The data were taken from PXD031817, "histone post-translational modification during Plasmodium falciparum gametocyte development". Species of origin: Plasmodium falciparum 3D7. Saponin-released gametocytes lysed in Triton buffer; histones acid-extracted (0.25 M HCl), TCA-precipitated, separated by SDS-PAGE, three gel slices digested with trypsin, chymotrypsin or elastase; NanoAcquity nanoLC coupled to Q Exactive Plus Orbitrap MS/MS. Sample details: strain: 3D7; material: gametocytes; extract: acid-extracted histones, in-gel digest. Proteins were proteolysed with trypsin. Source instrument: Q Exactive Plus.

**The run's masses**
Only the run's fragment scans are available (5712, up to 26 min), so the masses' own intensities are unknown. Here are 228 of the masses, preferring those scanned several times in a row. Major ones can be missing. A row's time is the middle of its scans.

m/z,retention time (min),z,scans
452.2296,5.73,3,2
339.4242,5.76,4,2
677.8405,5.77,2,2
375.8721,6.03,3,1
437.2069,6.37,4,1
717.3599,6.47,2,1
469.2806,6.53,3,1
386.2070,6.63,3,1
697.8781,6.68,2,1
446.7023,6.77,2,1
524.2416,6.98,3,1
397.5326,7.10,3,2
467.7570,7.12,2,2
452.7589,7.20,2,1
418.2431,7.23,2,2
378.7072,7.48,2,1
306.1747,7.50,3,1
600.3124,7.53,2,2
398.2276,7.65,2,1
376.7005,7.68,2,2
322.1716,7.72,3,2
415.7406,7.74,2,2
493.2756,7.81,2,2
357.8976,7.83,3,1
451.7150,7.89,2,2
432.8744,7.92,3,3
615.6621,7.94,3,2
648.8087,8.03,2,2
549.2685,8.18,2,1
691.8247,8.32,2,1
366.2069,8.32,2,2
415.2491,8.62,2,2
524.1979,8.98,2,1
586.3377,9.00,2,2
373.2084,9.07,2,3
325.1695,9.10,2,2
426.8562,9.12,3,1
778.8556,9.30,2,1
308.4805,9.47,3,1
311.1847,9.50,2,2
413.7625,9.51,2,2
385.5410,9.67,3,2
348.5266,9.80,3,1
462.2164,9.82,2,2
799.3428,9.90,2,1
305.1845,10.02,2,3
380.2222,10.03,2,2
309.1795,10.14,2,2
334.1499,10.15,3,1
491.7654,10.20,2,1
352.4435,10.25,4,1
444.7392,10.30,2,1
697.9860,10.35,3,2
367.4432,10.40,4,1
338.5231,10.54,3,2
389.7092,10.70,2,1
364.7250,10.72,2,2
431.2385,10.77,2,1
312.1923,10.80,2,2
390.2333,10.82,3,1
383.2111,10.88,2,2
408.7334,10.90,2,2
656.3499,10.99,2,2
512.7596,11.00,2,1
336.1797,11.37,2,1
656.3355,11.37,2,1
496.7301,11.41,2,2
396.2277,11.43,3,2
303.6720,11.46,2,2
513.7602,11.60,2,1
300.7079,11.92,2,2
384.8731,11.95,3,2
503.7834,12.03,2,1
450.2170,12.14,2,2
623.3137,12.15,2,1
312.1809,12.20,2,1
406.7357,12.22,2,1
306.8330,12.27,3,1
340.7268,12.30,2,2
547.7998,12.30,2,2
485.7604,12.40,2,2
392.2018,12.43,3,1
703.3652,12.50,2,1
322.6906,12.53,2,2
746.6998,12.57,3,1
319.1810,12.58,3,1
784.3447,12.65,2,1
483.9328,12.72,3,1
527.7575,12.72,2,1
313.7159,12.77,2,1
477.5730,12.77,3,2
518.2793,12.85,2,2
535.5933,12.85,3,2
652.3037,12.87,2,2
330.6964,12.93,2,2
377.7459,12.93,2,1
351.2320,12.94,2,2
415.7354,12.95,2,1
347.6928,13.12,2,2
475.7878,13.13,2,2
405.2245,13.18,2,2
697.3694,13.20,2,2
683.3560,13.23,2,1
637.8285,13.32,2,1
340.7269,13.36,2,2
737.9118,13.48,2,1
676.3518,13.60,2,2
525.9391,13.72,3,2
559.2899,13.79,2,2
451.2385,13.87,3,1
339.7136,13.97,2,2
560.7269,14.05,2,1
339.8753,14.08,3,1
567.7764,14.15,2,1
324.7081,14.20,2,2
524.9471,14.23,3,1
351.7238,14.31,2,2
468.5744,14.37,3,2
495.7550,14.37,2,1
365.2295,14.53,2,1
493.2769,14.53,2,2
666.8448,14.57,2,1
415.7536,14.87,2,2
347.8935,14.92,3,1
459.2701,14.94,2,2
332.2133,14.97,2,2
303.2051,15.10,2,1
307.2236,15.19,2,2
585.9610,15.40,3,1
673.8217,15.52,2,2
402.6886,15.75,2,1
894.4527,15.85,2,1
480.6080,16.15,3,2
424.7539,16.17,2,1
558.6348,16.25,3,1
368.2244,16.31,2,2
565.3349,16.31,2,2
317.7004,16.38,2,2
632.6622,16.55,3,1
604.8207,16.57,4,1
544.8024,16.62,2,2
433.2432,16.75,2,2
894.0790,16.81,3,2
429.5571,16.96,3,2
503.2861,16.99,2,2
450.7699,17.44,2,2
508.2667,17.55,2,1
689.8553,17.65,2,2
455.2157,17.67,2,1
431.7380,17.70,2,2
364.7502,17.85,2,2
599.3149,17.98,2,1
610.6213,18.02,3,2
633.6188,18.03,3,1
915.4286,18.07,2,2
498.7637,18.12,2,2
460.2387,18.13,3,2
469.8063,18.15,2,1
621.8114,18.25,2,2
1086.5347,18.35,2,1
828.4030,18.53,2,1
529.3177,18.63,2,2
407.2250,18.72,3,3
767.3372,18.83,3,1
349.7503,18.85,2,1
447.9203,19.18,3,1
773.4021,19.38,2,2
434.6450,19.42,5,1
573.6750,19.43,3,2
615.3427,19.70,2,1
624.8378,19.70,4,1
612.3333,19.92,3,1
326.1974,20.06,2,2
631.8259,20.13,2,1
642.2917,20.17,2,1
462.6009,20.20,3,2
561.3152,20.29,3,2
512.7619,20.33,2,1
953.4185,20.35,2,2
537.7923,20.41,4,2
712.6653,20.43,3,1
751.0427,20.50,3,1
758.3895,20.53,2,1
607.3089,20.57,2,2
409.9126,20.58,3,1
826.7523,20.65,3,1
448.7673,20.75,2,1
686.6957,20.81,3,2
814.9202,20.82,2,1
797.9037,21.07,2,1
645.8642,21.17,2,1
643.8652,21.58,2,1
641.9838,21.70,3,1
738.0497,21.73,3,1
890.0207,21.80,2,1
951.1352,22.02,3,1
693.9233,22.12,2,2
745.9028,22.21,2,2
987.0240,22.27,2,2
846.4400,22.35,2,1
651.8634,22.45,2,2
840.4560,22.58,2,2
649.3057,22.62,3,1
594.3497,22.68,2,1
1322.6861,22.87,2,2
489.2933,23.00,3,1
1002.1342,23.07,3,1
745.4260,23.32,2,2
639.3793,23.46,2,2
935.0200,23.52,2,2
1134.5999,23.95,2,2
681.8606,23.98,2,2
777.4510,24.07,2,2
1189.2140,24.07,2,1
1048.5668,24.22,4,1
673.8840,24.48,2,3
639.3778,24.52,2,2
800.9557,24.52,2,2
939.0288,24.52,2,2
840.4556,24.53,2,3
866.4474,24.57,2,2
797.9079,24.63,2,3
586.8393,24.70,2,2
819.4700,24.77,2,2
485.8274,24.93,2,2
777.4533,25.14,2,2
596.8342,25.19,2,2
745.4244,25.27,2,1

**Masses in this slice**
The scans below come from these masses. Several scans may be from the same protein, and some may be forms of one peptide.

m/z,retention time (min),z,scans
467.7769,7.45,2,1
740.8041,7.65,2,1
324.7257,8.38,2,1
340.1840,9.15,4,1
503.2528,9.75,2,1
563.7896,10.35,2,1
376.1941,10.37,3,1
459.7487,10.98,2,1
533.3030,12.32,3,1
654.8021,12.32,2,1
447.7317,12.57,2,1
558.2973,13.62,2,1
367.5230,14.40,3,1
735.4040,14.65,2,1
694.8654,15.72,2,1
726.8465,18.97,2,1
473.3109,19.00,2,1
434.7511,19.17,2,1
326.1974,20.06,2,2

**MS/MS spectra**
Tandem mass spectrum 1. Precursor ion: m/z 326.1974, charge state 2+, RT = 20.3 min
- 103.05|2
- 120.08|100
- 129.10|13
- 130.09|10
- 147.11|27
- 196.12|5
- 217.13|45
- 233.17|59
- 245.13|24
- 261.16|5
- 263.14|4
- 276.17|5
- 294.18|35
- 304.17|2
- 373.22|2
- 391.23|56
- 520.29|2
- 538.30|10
Matched peaks: no assignments
Proposed peptides: no reliable match

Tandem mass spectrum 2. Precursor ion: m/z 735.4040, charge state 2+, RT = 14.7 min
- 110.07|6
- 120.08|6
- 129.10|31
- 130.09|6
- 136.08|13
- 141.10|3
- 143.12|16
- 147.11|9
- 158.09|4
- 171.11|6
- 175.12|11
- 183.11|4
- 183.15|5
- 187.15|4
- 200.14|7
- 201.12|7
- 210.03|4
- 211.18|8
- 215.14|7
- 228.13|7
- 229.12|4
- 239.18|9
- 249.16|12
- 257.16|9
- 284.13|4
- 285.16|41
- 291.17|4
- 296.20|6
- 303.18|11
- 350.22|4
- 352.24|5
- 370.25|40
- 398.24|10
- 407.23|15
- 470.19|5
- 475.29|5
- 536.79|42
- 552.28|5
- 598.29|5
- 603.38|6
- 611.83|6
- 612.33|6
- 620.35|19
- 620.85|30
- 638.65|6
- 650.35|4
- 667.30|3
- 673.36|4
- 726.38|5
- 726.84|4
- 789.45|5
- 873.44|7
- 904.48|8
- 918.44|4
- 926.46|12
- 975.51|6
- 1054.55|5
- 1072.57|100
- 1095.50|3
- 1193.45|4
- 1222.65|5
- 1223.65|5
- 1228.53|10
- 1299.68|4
Matched peaks: 129.10 -> y1-H2O, 130.09 -> y1-NH3, 143.12 -> a2, 147.11 -> y1, 171.11 -> b2, 187.15 -> internal TI-CO, 200.14 -> a3, 215.14 -> internal TI, 228.13 -> b3, 257.16 -> a4, 284.13 -> internal PAD, 285.16 -> b4, 370.25 -> a5, 398.24 -> b5, 470.19 -> internal PADAD, 475.29 -> y4, 536.79 -> y10²⁺, 598.29 -> internal PADADK, 603.38 -> y5, 650.35 -> y13²⁺, 789.45 -> y7, 904.48 -> y8, 975.51 -> y9, 1054.55 -> y10-H2O, 1072.57 -> y10, 1299.68 -> y13
Proposed peptides:
1) GIGGIPADADKNTIK	99%
From: 60S ribosomal protein L13 (PF3D7_0814000, Q8IAX6)

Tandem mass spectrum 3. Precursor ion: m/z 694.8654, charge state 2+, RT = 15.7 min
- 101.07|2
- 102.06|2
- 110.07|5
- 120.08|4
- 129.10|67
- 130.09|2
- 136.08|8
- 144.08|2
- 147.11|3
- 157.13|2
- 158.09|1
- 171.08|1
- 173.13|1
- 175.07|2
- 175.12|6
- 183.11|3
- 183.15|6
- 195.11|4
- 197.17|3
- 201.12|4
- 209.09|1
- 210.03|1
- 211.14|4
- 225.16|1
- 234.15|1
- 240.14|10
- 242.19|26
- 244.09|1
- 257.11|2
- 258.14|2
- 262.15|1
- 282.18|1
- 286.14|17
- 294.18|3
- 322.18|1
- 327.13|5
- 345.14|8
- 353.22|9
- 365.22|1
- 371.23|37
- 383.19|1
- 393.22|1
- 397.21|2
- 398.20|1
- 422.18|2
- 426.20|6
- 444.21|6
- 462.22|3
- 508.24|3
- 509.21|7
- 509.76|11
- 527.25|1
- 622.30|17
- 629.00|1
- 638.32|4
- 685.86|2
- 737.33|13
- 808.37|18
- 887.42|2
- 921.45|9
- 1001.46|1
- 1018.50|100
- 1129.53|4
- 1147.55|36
Matched peaks: 102.06 -> E immonium, 158.09 -> y1-NH3, 173.13 -> internal LS-CO, 175.12 -> y1, 183.11 -> internal LS-H2O, 183.15 -> internal PL-CO, 201.12 -> internal LS, 211.14 -> internal PL, 225.16 -> b2-NH3, 240.14 -> internal KE-H2O, 242.19 -> b2, 258.14 -> internal KE, 262.15 -> y2, 282.18 -> internal PLA, 353.22 -> b3-H2O, 371.23 -> b3, 397.21 -> internal PLAD, 422.18 -> y3, 509.21 -> y4, 509.76 -> y9²⁺, 622.30 -> y5, 638.32 -> y11²⁺, 685.86 -> parent-H2O²⁺, 737.33 -> y6, 808.37 -> y7, 921.45 -> y8, 1018.50 -> y9, 1129.53 -> y10-H2O, 1147.55 -> y10
Proposed peptides:
1) LKEPLADLSC[Carbamidomethyl]SR	99%
From: methionine--tRNA ligase (PF3D7_1034900, Q8IJ60)

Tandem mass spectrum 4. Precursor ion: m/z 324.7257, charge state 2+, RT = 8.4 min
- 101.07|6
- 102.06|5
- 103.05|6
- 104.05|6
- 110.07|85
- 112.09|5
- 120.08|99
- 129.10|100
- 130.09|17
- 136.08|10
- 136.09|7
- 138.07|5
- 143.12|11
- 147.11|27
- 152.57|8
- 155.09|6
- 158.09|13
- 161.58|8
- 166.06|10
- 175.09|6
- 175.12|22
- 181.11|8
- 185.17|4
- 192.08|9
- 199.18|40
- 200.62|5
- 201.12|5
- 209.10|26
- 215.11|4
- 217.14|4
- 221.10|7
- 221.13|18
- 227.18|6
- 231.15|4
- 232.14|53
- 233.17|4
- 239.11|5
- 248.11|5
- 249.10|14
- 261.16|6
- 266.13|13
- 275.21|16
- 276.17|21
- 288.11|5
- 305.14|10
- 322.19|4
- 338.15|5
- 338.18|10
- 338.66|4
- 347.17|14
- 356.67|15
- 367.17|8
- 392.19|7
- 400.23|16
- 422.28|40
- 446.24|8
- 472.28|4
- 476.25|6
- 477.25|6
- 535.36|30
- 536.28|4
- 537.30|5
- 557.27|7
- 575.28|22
Matched peaks: no assignments
Proposed peptides: not identified

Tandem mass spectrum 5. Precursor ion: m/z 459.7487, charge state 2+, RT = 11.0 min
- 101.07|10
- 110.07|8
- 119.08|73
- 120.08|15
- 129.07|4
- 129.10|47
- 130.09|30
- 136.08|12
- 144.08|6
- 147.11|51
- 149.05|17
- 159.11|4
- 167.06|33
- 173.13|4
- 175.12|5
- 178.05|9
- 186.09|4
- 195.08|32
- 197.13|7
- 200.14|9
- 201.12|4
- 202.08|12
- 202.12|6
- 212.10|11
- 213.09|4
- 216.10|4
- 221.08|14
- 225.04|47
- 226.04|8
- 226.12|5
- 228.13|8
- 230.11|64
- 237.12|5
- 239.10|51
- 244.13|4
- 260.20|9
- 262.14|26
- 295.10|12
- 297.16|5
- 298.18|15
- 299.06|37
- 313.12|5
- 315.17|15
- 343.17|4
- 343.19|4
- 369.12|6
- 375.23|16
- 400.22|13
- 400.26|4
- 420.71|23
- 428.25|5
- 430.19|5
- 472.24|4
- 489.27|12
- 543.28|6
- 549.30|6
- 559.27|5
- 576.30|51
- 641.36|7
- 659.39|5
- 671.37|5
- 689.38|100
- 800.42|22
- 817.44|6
Matched peaks: 101.07 -> Q immonium, 129.10 -> y1-H2O, 130.09 -> y1-NH3, 147.11 -> y1, 173.13 -> internal LS-CO, 200.14 -> internal NL-CO, 201.12 -> internal LS, 202.08 -> internal SN, 202.12 -> a2, 212.10 -> b2-H2O, 213.09 -> b2-NH3, 228.13 -> internal NL, 230.11 -> b2, 244.13 -> y2-H2O, 262.14 -> y2, 297.16 -> internal LSN-H2O, 315.17 -> internal LSN, 375.23 -> y3, 400.22 -> y7-H2O²⁺, 428.25 -> internal LSNL, 430.19 -> internal SNLD, 472.24 -> y4-NH3, 489.27 -> y4, 559.27 -> y5-NH3, 576.30 -> y5, 671.37 -> y6-H2O, 689.38 -> y6, 800.42 -> y7-NH3, 817.44 -> y7
Proposed peptides:
1) TQLSNLDK	99%
From: RNA helicase (PF3D7_0810600, Q8IAU1)

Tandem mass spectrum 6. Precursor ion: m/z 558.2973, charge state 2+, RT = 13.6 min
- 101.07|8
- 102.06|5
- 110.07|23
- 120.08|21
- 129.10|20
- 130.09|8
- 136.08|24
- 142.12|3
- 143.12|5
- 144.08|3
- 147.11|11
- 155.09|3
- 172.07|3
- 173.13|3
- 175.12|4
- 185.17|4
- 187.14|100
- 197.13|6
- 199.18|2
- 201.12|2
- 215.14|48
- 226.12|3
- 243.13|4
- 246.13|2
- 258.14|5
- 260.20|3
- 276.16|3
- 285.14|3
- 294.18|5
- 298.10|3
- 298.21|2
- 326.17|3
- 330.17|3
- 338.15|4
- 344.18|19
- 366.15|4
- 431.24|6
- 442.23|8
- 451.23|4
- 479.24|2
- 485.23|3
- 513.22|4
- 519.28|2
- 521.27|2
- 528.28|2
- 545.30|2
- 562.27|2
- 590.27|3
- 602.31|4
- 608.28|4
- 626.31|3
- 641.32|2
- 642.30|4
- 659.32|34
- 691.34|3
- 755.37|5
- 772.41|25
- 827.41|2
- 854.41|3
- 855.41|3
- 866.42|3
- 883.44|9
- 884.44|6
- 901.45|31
Matched peaks: 102.06 -> E immonium, 110.07 -> H immonium, 120.08 -> F immonium, 129.10 -> y1-H2O, 130.09 -> y1-NH3, 144.08 -> internal GN-CO, 147.11 -> y1, 172.07 -> internal GN, 187.14 -> a2, 197.13 -> b2-H2O, 215.14 -> b2, 243.13 -> internal LE, 285.14 -> internal HF, 294.18 -> y2, 326.17 -> b3-H2O, 330.17 -> y6²⁺, 344.18 -> b3, 366.15 -> internal GGNH, 431.24 -> y3, 442.23 -> y8-H2O²⁺, 451.23 -> y8²⁺, 602.31 -> y5, 642.30 -> y6-NH3, 659.32 -> y6, 772.41 -> y7, 883.44 -> y8-H2O, 901.45 -> y8
Proposed peptides:
1) TLEIGGNHFK	99%
From: Acidic leucine-rich nuclear phosphoprotein 32-related protein (PF14_0257, Q8ILI6)

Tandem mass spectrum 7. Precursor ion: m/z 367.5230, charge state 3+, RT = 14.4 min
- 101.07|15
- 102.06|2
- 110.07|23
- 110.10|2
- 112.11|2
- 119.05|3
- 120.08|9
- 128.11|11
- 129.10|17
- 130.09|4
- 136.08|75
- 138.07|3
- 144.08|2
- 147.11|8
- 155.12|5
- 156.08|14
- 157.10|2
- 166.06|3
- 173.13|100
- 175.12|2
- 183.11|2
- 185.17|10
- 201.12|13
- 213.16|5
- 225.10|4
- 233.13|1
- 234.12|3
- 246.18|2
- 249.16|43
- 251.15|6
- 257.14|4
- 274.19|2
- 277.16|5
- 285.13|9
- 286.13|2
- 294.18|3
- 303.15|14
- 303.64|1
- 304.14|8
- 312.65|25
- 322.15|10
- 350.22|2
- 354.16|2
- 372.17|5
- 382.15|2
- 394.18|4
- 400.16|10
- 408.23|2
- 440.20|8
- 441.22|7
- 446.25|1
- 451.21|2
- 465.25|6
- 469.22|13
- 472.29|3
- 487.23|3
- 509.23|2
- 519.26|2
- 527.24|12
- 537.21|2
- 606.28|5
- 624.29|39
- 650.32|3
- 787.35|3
Matched peaks: 110.07 -> H immonium, 120.08 -> F immonium, 136.08 -> Y immonium, 138.07 -> y1-H2O, 156.08 -> y1, 173.13 -> a2, 183.11 -> b2-H2O, 185.17 -> internal VL-CO, 201.12 -> b2, 213.16 -> internal VL, 225.10 -> internal SH, 249.16 -> internal LY-CO, 277.16 -> internal LY, 285.13 -> y2-H2O, 303.15 -> y2, 303.64 -> y5-H2O²⁺, 304.14 -> internal PSH-H2O, 312.65 -> y5²⁺, 322.15 -> internal PSH, 354.16 -> internal SHF-H2O, 372.17 -> internal SHF, 394.18 -> y6²⁺, 440.20 -> y3, 469.22 -> internal PSHF, 509.23 -> y4-H2O, 527.24 -> y4, 606.28 -> y5-H2O, 624.29 -> y5, 787.35 -> y6
Proposed peptides:
1) TVLYPSHFH	99%
From: Cytochrome c oxidase subunit ApiCOX25, putative (PF3D7_1465000, Q8IKI8)

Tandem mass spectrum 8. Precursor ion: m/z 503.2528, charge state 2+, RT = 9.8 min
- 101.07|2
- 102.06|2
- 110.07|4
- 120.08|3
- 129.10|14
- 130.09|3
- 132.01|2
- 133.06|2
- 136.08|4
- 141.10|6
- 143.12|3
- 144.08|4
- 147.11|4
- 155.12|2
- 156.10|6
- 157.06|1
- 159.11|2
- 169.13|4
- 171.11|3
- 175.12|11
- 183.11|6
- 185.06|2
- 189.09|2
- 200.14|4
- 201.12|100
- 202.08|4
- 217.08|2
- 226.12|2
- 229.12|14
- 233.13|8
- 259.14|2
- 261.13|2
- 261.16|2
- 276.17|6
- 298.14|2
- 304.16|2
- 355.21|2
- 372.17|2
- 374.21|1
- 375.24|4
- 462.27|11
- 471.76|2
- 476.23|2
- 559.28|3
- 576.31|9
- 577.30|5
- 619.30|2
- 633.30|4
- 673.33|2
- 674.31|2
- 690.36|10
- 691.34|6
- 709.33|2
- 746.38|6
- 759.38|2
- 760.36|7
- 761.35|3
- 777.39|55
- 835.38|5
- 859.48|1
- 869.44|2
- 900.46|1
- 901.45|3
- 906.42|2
Matched peaks: 175.12 -> y1, 201.12 -> a2, 202.08 -> internal SN, 229.12 -> b2, 259.14 -> y2-NH3, 276.17 -> y2, 298.14 -> b3-H2O, 375.24 -> y3, 462.27 -> y4, 559.28 -> y5-NH3, 576.31 -> y5, 673.33 -> y6-NH3, 690.36 -> y6, 759.38 -> y7-H2O, 760.36 -> y7-NH3, 777.39 -> y7
Proposed peptides:
1) DISNNSVTR	99%
From: Cytochrome c oxidase subunit ApiCOX25, putative (PF3D7_1465000, Q8IKI8)

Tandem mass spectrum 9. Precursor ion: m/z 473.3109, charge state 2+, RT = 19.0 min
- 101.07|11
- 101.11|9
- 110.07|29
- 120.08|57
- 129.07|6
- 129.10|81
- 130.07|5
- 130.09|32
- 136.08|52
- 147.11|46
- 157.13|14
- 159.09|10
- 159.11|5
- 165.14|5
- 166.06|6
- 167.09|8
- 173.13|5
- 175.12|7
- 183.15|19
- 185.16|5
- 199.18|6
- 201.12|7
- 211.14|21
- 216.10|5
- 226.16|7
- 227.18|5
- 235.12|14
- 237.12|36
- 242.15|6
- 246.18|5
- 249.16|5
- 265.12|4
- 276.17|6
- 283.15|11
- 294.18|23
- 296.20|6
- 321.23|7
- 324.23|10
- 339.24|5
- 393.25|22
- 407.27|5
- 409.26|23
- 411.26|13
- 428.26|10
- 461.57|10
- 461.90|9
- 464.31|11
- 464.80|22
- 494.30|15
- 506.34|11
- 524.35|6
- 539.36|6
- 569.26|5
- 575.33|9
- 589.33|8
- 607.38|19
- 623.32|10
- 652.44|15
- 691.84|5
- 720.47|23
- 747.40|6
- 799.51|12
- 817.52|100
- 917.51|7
Matched peaks: 101.11 -> a1, 120.08 -> F immonium, 129.10 -> y1-H2O, 130.09 -> y1-NH3, 147.11 -> y1, 173.13 -> internal LS-CO, 183.15 -> internal PL-CO, 199.18 -> internal LL-CO, 201.12 -> internal LS, 211.14 -> internal PL, 226.16 -> b2, 227.18 -> internal LL, 276.17 -> y2-H2O, 294.18 -> y2, 321.23 -> b3-H2O, 324.23 -> internal PLL, 339.24 -> b3, 407.27 -> y3, 409.26 -> y7²⁺, 411.26 -> internal PLLS, 464.31 -> parent-H2O²⁺, 464.80 -> parent-NH3²⁺, 494.30 -> y4, 524.35 -> internal PLLSI, 539.36 -> b5, 607.38 -> y5, 652.44 -> b6, 720.47 -> y6, 799.51 -> b7, 817.52 -> y7
Proposed peptides:
1) KPLLSIFK	99%
From: 60S ribosomal protein L13 (PF3D7_0814000, Q8IAX6)

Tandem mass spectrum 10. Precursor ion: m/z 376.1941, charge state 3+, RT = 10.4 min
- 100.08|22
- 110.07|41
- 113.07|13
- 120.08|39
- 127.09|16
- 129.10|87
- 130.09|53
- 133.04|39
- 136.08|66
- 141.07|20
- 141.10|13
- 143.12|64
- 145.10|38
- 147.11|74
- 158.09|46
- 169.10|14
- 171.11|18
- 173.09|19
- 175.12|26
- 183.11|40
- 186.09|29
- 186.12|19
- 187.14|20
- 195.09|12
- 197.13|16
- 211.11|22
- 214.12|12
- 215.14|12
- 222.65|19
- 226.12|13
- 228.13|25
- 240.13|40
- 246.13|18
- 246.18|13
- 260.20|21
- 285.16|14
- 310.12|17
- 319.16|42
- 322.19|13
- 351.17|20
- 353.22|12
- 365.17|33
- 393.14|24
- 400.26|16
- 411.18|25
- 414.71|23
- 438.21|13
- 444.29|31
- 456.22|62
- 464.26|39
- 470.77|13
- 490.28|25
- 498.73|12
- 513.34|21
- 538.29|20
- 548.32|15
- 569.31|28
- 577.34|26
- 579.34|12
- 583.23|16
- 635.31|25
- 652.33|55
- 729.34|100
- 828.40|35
Matched peaks: 110.07 -> H immonium, 129.10 -> y1-H2O, 130.09 -> y1-NH3, 133.04 -> C(cam) immonium, 147.11 -> y1, 211.11 -> b2-NH3, 228.13 -> b2, 285.16 -> y5²⁺, 310.12 -> internal HGD, 319.16 -> y3, 365.17 -> y6²⁺, 411.18 -> internal C[Carbamidomethyl]IH, 414.71 -> y7²⁺, 438.21 -> y4-H2O, 456.22 -> y4, 498.73 -> y9-NH3²⁺, 569.31 -> y5, 729.34 -> y6, 828.40 -> y7
Proposed peptides:
1) LNAVC[Carbamidomethyl]IHGDK	99%
From: RNA helicase (PF3D7_0810600, Q8IAU1)

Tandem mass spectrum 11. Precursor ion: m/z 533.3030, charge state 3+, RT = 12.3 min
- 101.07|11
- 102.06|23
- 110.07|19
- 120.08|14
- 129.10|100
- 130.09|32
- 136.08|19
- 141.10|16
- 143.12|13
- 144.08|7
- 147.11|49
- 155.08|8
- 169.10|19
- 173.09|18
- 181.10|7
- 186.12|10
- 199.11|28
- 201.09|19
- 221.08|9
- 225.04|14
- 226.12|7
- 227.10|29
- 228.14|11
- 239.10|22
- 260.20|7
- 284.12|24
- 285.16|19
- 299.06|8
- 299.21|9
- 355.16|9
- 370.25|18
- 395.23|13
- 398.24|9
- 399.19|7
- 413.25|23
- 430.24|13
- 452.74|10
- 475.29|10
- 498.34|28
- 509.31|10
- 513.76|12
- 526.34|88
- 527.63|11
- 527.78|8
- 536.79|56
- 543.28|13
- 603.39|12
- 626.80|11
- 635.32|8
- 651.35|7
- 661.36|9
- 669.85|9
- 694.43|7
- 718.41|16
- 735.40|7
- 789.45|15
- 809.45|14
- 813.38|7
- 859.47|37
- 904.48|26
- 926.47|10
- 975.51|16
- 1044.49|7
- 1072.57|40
Relative to scan 2, this peptide measures about 128.09 Da heavier. Recurring here: that scan's y1, y4, y5, y7, y8, y9, y10 and y10²⁺. Shifted by that mass: scan 2's b2 to 299.21 (b3 here), b4 to 413.25 (b5 here), b5 to 526.34 (b6 here).
Matched peaks: 129.10 -> y1-H2O, 130.09 -> y1-NH3, 141.10 -> b3-H2O²⁺, 147.11 -> y1, 169.10 -> b2-NH3, 186.12 -> b2, 228.14 -> internal GIG, 260.20 -> y2, 284.12 -> internal PAD, 285.16 -> internal GIGG, 299.21 -> b3, 355.16 -> internal PADA, 395.23 -> y7²⁺, 413.25 -> b5, 452.74 -> y8²⁺, 475.29 -> y4, 498.34 -> a6, 509.31 -> b6-NH3, 526.34 -> b6, 527.63 -> parent-NH3³⁺, 527.78 -> y10-H2O²⁺, 536.79 -> y10²⁺, 603.39 -> y5, 669.85 -> b14²⁺, 694.43 -> b8, 718.41 -> y6, 735.40 -> y15²⁺, 789.45 -> y7, 809.45 -> b9, 904.48 -> y8, 975.51 -> y9, 1072.57 -> y10
Proposed peptides:
1) KGIGGIPADADKNTIK	99%
From: 60S ribosomal protein L13 (PF3D7_0814000, Q8IAX6)

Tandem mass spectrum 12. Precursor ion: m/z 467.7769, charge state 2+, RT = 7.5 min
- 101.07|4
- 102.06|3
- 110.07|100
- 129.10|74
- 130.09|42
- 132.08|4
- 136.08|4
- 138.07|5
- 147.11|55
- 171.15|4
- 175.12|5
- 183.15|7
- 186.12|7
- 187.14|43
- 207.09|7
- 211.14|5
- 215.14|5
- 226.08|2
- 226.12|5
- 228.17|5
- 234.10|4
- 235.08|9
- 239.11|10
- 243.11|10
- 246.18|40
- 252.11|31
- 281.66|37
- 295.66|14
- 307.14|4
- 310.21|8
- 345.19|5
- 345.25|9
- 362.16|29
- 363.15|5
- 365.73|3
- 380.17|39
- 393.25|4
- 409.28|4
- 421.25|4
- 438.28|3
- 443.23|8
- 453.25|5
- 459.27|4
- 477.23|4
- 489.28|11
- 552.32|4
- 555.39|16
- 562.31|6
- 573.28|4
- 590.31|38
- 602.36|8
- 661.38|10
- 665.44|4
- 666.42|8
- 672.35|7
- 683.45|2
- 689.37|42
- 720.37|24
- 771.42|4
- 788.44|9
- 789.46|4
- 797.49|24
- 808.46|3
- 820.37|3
Matched peaks: 101.07 -> Q immonium, 110.07 -> H immonium, 129.10 -> y1-H2O, 130.09 -> y1-NH3, 147.11 -> y1, 183.15 -> internal PI-CO, 211.14 -> internal PI, 226.12 -> internal QP, 228.17 -> y2-H2O, 234.10 -> b2-H2O, 235.08 -> b2-NH3, 239.11 -> b4²⁺, 243.11 -> internal NQ, 246.18 -> y2, 252.11 -> b2, 295.66 -> b5²⁺, 310.21 -> internal PIV, 345.19 -> b6²⁺, 345.25 -> y3, 362.16 -> b3-H2O, 380.17 -> b3, 409.28 -> internal PIVV, 438.28 -> internal QPIV, 453.25 -> internal NQPI, 459.27 -> parent-NH3²⁺, 477.23 -> b4, 555.39 -> y5, 562.31 -> a5, 573.28 -> b5-NH3, 590.31 -> b5, 661.38 -> a6, 666.42 -> y6-NH3, 672.35 -> b6-NH3, 683.45 -> y6, 689.37 -> b6, 771.42 -> b7-NH3, 788.44 -> b7, 797.49 -> y7
Proposed peptides:
1) HNQPIVVK	99%
From: 60S ribosomal protein L27a, putative (PF3D7_0618300, C6KT23)

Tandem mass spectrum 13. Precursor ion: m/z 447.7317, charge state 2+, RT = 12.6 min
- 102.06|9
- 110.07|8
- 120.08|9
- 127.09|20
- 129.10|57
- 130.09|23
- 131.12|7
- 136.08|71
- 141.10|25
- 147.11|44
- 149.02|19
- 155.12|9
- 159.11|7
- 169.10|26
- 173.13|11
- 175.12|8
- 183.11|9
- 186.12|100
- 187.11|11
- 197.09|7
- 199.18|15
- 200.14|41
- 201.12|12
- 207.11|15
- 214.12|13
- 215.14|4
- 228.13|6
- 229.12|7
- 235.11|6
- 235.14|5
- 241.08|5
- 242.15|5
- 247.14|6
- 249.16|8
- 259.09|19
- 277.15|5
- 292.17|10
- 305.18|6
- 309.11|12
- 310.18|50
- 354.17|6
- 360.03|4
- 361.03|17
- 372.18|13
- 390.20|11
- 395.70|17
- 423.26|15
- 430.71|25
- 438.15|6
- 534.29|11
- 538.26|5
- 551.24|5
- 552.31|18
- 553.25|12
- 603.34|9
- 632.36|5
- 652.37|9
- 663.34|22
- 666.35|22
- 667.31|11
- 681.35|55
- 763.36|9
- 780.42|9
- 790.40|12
Matched peaks: 102.06 -> E immonium, 129.10 -> y1-H2O, 130.09 -> y1-NH3, 136.08 -> Y immonium, 147.11 -> y1, 186.12 -> a2, 197.09 -> b2-NH3, 201.12 -> internal VE-CO, 214.12 -> b2, 229.12 -> internal VE, 241.08 -> internal EE-H2O, 249.16 -> internal IY-CO, 259.09 -> internal EE, 277.15 -> internal IY, 292.17 -> y2-H2O, 310.18 -> y2, 354.17 -> internal EEI-H2O, 372.18 -> internal EEI, 423.26 -> y3, 534.29 -> y4-H2O, 552.31 -> y4, 663.34 -> y5-H2O, 681.35 -> y5, 780.42 -> y6
Proposed peptides:
1) NVEEIYK	98%
From: methionine--tRNA ligase (PF3D7_1034900, Q8IJ60)

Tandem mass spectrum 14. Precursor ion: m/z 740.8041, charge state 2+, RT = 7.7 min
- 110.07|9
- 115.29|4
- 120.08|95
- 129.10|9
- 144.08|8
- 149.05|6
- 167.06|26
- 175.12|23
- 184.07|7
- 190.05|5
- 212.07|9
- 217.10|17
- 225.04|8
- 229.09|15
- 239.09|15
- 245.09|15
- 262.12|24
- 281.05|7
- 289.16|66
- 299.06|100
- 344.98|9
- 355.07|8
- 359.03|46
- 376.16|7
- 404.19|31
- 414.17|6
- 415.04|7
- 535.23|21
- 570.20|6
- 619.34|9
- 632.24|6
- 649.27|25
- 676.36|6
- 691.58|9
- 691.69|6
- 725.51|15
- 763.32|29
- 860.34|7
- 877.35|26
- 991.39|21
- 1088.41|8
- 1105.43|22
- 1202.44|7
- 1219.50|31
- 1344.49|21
Matched peaks: 120.08 -> F immonium, 175.12 -> y1, 229.09 -> internal NN, 245.09 -> b2-NH3, 262.12 -> b2, 289.16 -> y2, 376.16 -> b3, 404.19 -> y3, 535.23 -> y4, 632.24 -> y5-NH3, 649.27 -> y5, 763.32 -> y6, 860.34 -> y7-NH3, 877.35 -> y7, 991.39 -> y8, 1088.41 -> y9-NH3, 1219.50 -> y10
Proposed peptides:
1) FNNNNNNNMDNR	99%
From: RNA helicase (PF3D7_0810600, Q8IAU1)

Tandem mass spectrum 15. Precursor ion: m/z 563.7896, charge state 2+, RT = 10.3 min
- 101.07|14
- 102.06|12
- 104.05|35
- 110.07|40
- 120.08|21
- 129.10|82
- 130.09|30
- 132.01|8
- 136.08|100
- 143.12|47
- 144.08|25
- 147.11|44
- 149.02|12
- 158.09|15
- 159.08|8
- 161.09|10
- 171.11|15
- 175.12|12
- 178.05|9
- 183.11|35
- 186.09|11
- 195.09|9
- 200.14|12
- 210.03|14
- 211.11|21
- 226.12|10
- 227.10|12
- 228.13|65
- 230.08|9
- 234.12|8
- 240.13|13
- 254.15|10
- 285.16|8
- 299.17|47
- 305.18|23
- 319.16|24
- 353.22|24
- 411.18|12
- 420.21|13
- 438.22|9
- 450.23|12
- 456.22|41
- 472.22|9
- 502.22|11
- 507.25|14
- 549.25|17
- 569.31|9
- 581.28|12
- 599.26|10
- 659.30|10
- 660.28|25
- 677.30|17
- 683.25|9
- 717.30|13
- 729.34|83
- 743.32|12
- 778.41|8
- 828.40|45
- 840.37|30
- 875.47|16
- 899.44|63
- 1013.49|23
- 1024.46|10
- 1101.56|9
Same neutral mass as scan 10, at another charge and at about the same time. Shared peaks include scan 10's b2, y1, y3, y4, y5, y5²⁺, y6 and y7.
Matched peaks: 110.07 -> H immonium, 129.10 -> y1-H2O, 130.09 -> y1-NH3, 143.12 -> internal AV-CO, 147.11 -> y1, 158.09 -> internal NA-CO, 171.11 -> internal AV, 186.09 -> internal NA, 195.09 -> internal HG, 200.14 -> a2, 211.11 -> b2-NH3, 228.13 -> b2, 285.16 -> y5²⁺, 299.17 -> b3, 319.16 -> y3, 411.18 -> internal C[Carbamidomethyl]IH, 450.23 -> y8²⁺, 456.22 -> y4, 507.25 -> y9²⁺, 569.31 -> y5, 729.34 -> y6, 828.40 -> y7, 899.44 -> y8, 1013.49 -> y9
Proposed peptides:
1) LNAVC[Carbamidomethyl]IHGDK	99%
From: RNA helicase (PF3D7_0810600, Q8IAU1)

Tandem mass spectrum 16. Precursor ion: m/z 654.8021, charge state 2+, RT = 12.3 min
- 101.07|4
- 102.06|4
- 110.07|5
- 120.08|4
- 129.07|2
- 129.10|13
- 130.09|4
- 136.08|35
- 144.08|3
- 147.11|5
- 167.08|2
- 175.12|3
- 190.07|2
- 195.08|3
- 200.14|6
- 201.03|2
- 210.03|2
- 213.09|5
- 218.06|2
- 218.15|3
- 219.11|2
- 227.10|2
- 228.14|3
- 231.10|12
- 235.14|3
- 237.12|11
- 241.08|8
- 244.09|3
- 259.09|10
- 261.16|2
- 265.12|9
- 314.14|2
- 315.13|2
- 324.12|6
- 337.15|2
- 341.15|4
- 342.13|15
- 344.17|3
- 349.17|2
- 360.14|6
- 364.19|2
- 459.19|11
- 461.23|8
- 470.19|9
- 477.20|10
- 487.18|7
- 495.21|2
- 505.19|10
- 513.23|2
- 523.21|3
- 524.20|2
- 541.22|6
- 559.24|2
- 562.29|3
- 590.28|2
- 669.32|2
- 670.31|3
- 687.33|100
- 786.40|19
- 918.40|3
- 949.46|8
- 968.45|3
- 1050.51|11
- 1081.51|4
Matched peaks: 102.06 -> a1, 129.10 -> y1-H2O, 130.09 -> y1-NH3, 136.08 -> Y immonium, 147.11 -> y1, 200.14 -> y2-H2O, 218.15 -> y2, 227.10 -> internal PE, 231.10 -> a2, 237.12 -> internal TY-CO, 241.08 -> b2-H2O, 244.09 -> internal EN, 259.09 -> b2, 265.12 -> internal TY, 315.13 -> internal NEA, 341.15 -> internal PEN, 342.13 -> b3-H2O, 344.17 -> y6²⁺, 360.14 -> b3, 364.19 -> internal TYV, 461.23 -> y4, 470.19 -> internal PENE, 495.21 -> a4, 505.19 -> b4-H2O, 523.21 -> b4, 590.28 -> y5, 669.32 -> y6-H2O, 670.31 -> y6-NH3, 687.33 -> y6, 786.40 -> y7, 949.46 -> y8, 1050.51 -> y9
Proposed peptides:
1) EETYVPENEAK	99%
From: methionine--tRNA ligase (PF3D7_1034900, Q8IJ60)

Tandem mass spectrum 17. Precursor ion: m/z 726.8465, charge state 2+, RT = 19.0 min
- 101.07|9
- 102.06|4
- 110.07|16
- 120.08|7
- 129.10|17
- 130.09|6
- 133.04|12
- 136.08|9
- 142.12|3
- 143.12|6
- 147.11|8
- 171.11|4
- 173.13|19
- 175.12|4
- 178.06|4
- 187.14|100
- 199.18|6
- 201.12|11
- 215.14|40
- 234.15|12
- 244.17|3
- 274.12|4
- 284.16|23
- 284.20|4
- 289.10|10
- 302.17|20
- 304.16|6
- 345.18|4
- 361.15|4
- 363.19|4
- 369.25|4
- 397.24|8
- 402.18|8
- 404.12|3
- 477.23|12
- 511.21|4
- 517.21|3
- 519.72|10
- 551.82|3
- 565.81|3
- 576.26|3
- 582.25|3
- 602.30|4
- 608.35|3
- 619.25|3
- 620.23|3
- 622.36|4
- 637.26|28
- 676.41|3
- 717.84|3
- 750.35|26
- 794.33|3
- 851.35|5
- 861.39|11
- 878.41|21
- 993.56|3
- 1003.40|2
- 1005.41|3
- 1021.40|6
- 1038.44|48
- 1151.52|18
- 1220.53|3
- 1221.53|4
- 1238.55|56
Matched peaks: 101.07 -> Q immonium, 102.06 -> E immonium, 129.10 -> y1-H2O, 130.09 -> y1-NH3, 133.04 -> C(cam) immonium, 147.11 -> y1, 173.13 -> internal LS-CO, 187.14 -> a2, 201.12 -> internal LS, 215.14 -> b2, 234.15 -> y2, 274.12 -> internal LC[Carbamidomethyl], 284.16 -> b3-H2O, 289.10 -> internal C[Carbamidomethyl]Q, 302.17 -> b3, 345.18 -> y3-H2O, 361.15 -> internal SLC[Carbamidomethyl], 363.19 -> y3, 397.24 -> b4-H2O, 402.18 -> internal LC[Carbamidomethyl]Q, 404.12 -> internal C[Carbamidomethyl]NE, 477.23 -> y4, 511.21 -> y8-NH3²⁺, 517.21 -> internal LC[Carbamidomethyl]NE, 519.72 -> y8²⁺, 576.26 -> y9²⁺, 619.25 -> y5-H2O, 637.26 -> y5, 717.84 -> parent-H2O²⁺, 750.35 -> y6, 861.39 -> y7-NH3, 878.41 -> y7, 1021.40 -> y8-NH3, 1038.44 -> y8, 1151.52 -> y9, 1221.53 -> y10-NH3, 1238.55 -> y10
Proposed peptides:
1) TLSLC[Carbamidomethyl]QLC[Carbamidomethyl]NESK	99%
From: methionine--tRNA ligase (PF3D7_1034900, Q8IJ60)

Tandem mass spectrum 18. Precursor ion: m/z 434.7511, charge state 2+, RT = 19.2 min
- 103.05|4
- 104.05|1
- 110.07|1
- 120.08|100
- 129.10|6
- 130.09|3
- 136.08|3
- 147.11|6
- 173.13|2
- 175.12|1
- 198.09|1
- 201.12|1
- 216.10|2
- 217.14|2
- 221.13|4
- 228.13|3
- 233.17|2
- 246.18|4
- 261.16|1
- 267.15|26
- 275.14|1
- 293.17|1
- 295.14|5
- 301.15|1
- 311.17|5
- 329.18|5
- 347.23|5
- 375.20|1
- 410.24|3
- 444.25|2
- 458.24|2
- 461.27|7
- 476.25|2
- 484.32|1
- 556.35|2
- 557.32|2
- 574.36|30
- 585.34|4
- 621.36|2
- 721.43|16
Matched peaks: 120.08 -> F immonium, 129.10 -> y1-H2O, 130.09 -> y1-NH3, 147.11 -> y1, 173.13 -> internal TV-CO, 198.09 -> internal NT-H2O, 201.12 -> internal TV, 216.10 -> internal NT, 228.13 -> internal LN, 233.17 -> internal FL-CO, 246.18 -> y2, 261.16 -> internal FL, 267.15 -> a2, 295.14 -> b2, 311.17 -> internal LNT-H2O, 329.18 -> internal LNT, 347.23 -> y3, 375.20 -> internal FLN, 444.25 -> y4-NH3, 461.27 -> y4, 476.25 -> internal FLNT, 556.35 -> y5-H2O, 574.36 -> y5, 721.43 -> y6
Proposed peptides:
1) FFLNTVK	99%
From: methionine--tRNA ligase (PF3D7_1034900, Q8IJ60)

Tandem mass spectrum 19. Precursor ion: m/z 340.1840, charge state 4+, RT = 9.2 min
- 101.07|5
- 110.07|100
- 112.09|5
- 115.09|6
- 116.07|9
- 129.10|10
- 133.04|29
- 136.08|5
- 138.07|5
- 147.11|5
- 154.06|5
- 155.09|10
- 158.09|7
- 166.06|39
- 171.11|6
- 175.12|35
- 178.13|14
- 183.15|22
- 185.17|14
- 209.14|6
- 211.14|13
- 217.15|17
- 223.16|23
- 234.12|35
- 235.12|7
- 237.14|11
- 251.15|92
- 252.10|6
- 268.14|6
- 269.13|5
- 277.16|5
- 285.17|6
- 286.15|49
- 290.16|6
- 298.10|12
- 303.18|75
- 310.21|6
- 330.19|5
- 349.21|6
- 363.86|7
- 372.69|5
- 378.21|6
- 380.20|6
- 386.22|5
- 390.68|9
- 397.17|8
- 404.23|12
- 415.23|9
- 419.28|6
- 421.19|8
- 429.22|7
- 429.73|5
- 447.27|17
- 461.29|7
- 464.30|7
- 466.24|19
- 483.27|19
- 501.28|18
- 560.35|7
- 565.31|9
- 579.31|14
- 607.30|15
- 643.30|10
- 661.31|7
Matched peaks: 101.07 -> Q immonium, 110.07 -> H immonium, 112.09 -> R-NH3 immonium, 133.04 -> C(cam) immonium, 158.09 -> y1-NH3, 175.12 -> y1, 183.15 -> internal PI-CO, 209.14 -> internal VH-CO, 211.14 -> internal PI, 223.16 -> a2, 235.12 -> internal HP, 237.14 -> internal VH, 251.15 -> b2, 285.17 -> y2-H2O, 286.15 -> y2-NH3, 298.10 -> internal HC[Carbamidomethyl], 303.18 -> y2, 310.21 -> internal PIV, 330.19 -> b3-H2O, 349.21 -> b6²⁺, 386.22 -> y3-H2O, 390.68 -> y6-H2O²⁺, 397.17 -> internal VHC[Carbamidomethyl], 404.23 -> y3, 447.27 -> internal HPIV, 461.29 -> b4, 483.27 -> y4-H2O, 501.28 -> y4, 560.35 -> b5, 607.30 -> internal PIVHC[Carbamidomethyl], 643.30 -> y5-H2O, 661.31 -> y5
Proposed peptides:
1) LHPIVHC[Carbamidomethyl]PTQR	99%
From: 60S ribosomal protein L13 (PF3D7_0814000, Q8IAX6)

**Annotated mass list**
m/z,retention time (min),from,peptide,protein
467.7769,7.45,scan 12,HNQPIVVK,"60S ribosomal protein L27a, putative (C6KT23)"
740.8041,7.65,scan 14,FNNNNNNNMDNR,RNA helicase (Q8IAU1)
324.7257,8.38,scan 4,unknown,-
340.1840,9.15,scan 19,LHPIVHC[Carbamidomethyl]PTQR,60S ribosomal protein L13 (Q8IAX6)
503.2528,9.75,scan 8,DISNNSVTR,"Cytochrome c oxidase subunit ApiCOX25, putative (Q8IKI8)"
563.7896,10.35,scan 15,LNAVC[Carbamidomethyl]IHGDK,RNA helicase (Q8IAU1)
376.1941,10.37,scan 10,LNAVC[Carbamidomethyl]IHGDK,RNA helicase (Q8IAU1)
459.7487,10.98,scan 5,TQLSNLDK,RNA helicase (Q8IAU1)
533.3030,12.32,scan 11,KGIGGIPADADKNTIK,60S ribosomal protein L13 (Q8IAX6)
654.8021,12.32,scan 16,EETYVPENEAK,methionine--tRNA ligase (Q8IJ60)
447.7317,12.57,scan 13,NVEEIYK,methionine--tRNA ligase (Q8IJ60)
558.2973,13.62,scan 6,TLEIGGNHFK,PF14_0257
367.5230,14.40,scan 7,TVLYPSHFH,"Cytochrome c oxidase subunit ApiCOX25, putative (Q8IKI8)"
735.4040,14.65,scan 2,GIGGIPADADKNTIK,60S ribosomal protein L13 (Q8IAX6)
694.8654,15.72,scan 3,LKEPLADLSC[Carbamidomethyl]SR,methionine--tRNA ligase (Q8IJ60)
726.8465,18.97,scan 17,TLSLC[Carbamidomethyl]QLC[Carbamidomethyl]NESK,methionine--tRNA ligase (Q8IJ60)
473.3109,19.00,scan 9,KPLLSIFK,60S ribosomal protein L13 (Q8IAX6)
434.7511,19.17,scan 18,FFLNTVK,methionine--tRNA ligase (Q8IJ60)
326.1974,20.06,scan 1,unknown,-

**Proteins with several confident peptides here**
- Scans 2, 9, 11 and 19: 4 peptides of 60S ribosomal protein L13 (PF3D7_0814000, Q8IAX6). These scans cover residues 53-63, 134-149 and 155-162 of its 215 residues.
- Scans 3, 13, 16, 17 and 18: 5 peptides of methionine--tRNA ligase (PF3D7_1034900, Q8IJ60). These scans cover residues 14-20, 193-199, 350-360, 416-427 and 578-589 of its 889 residues.
- Scans 5, 10, 14 and 15: 3 peptides of RNA helicase (PF3D7_0810600, Q8IAU1). These scans cover residues 493-500, 670-679 and 807-818 of its 941 residues.
- Scans 7 and 8: 2 peptides of Cytochrome c oxidase subunit ApiCOX25, putative (PF3D7_1465000, Q8IKI8). These scans cover residues 90-98 and 270-278 of its 278 residues.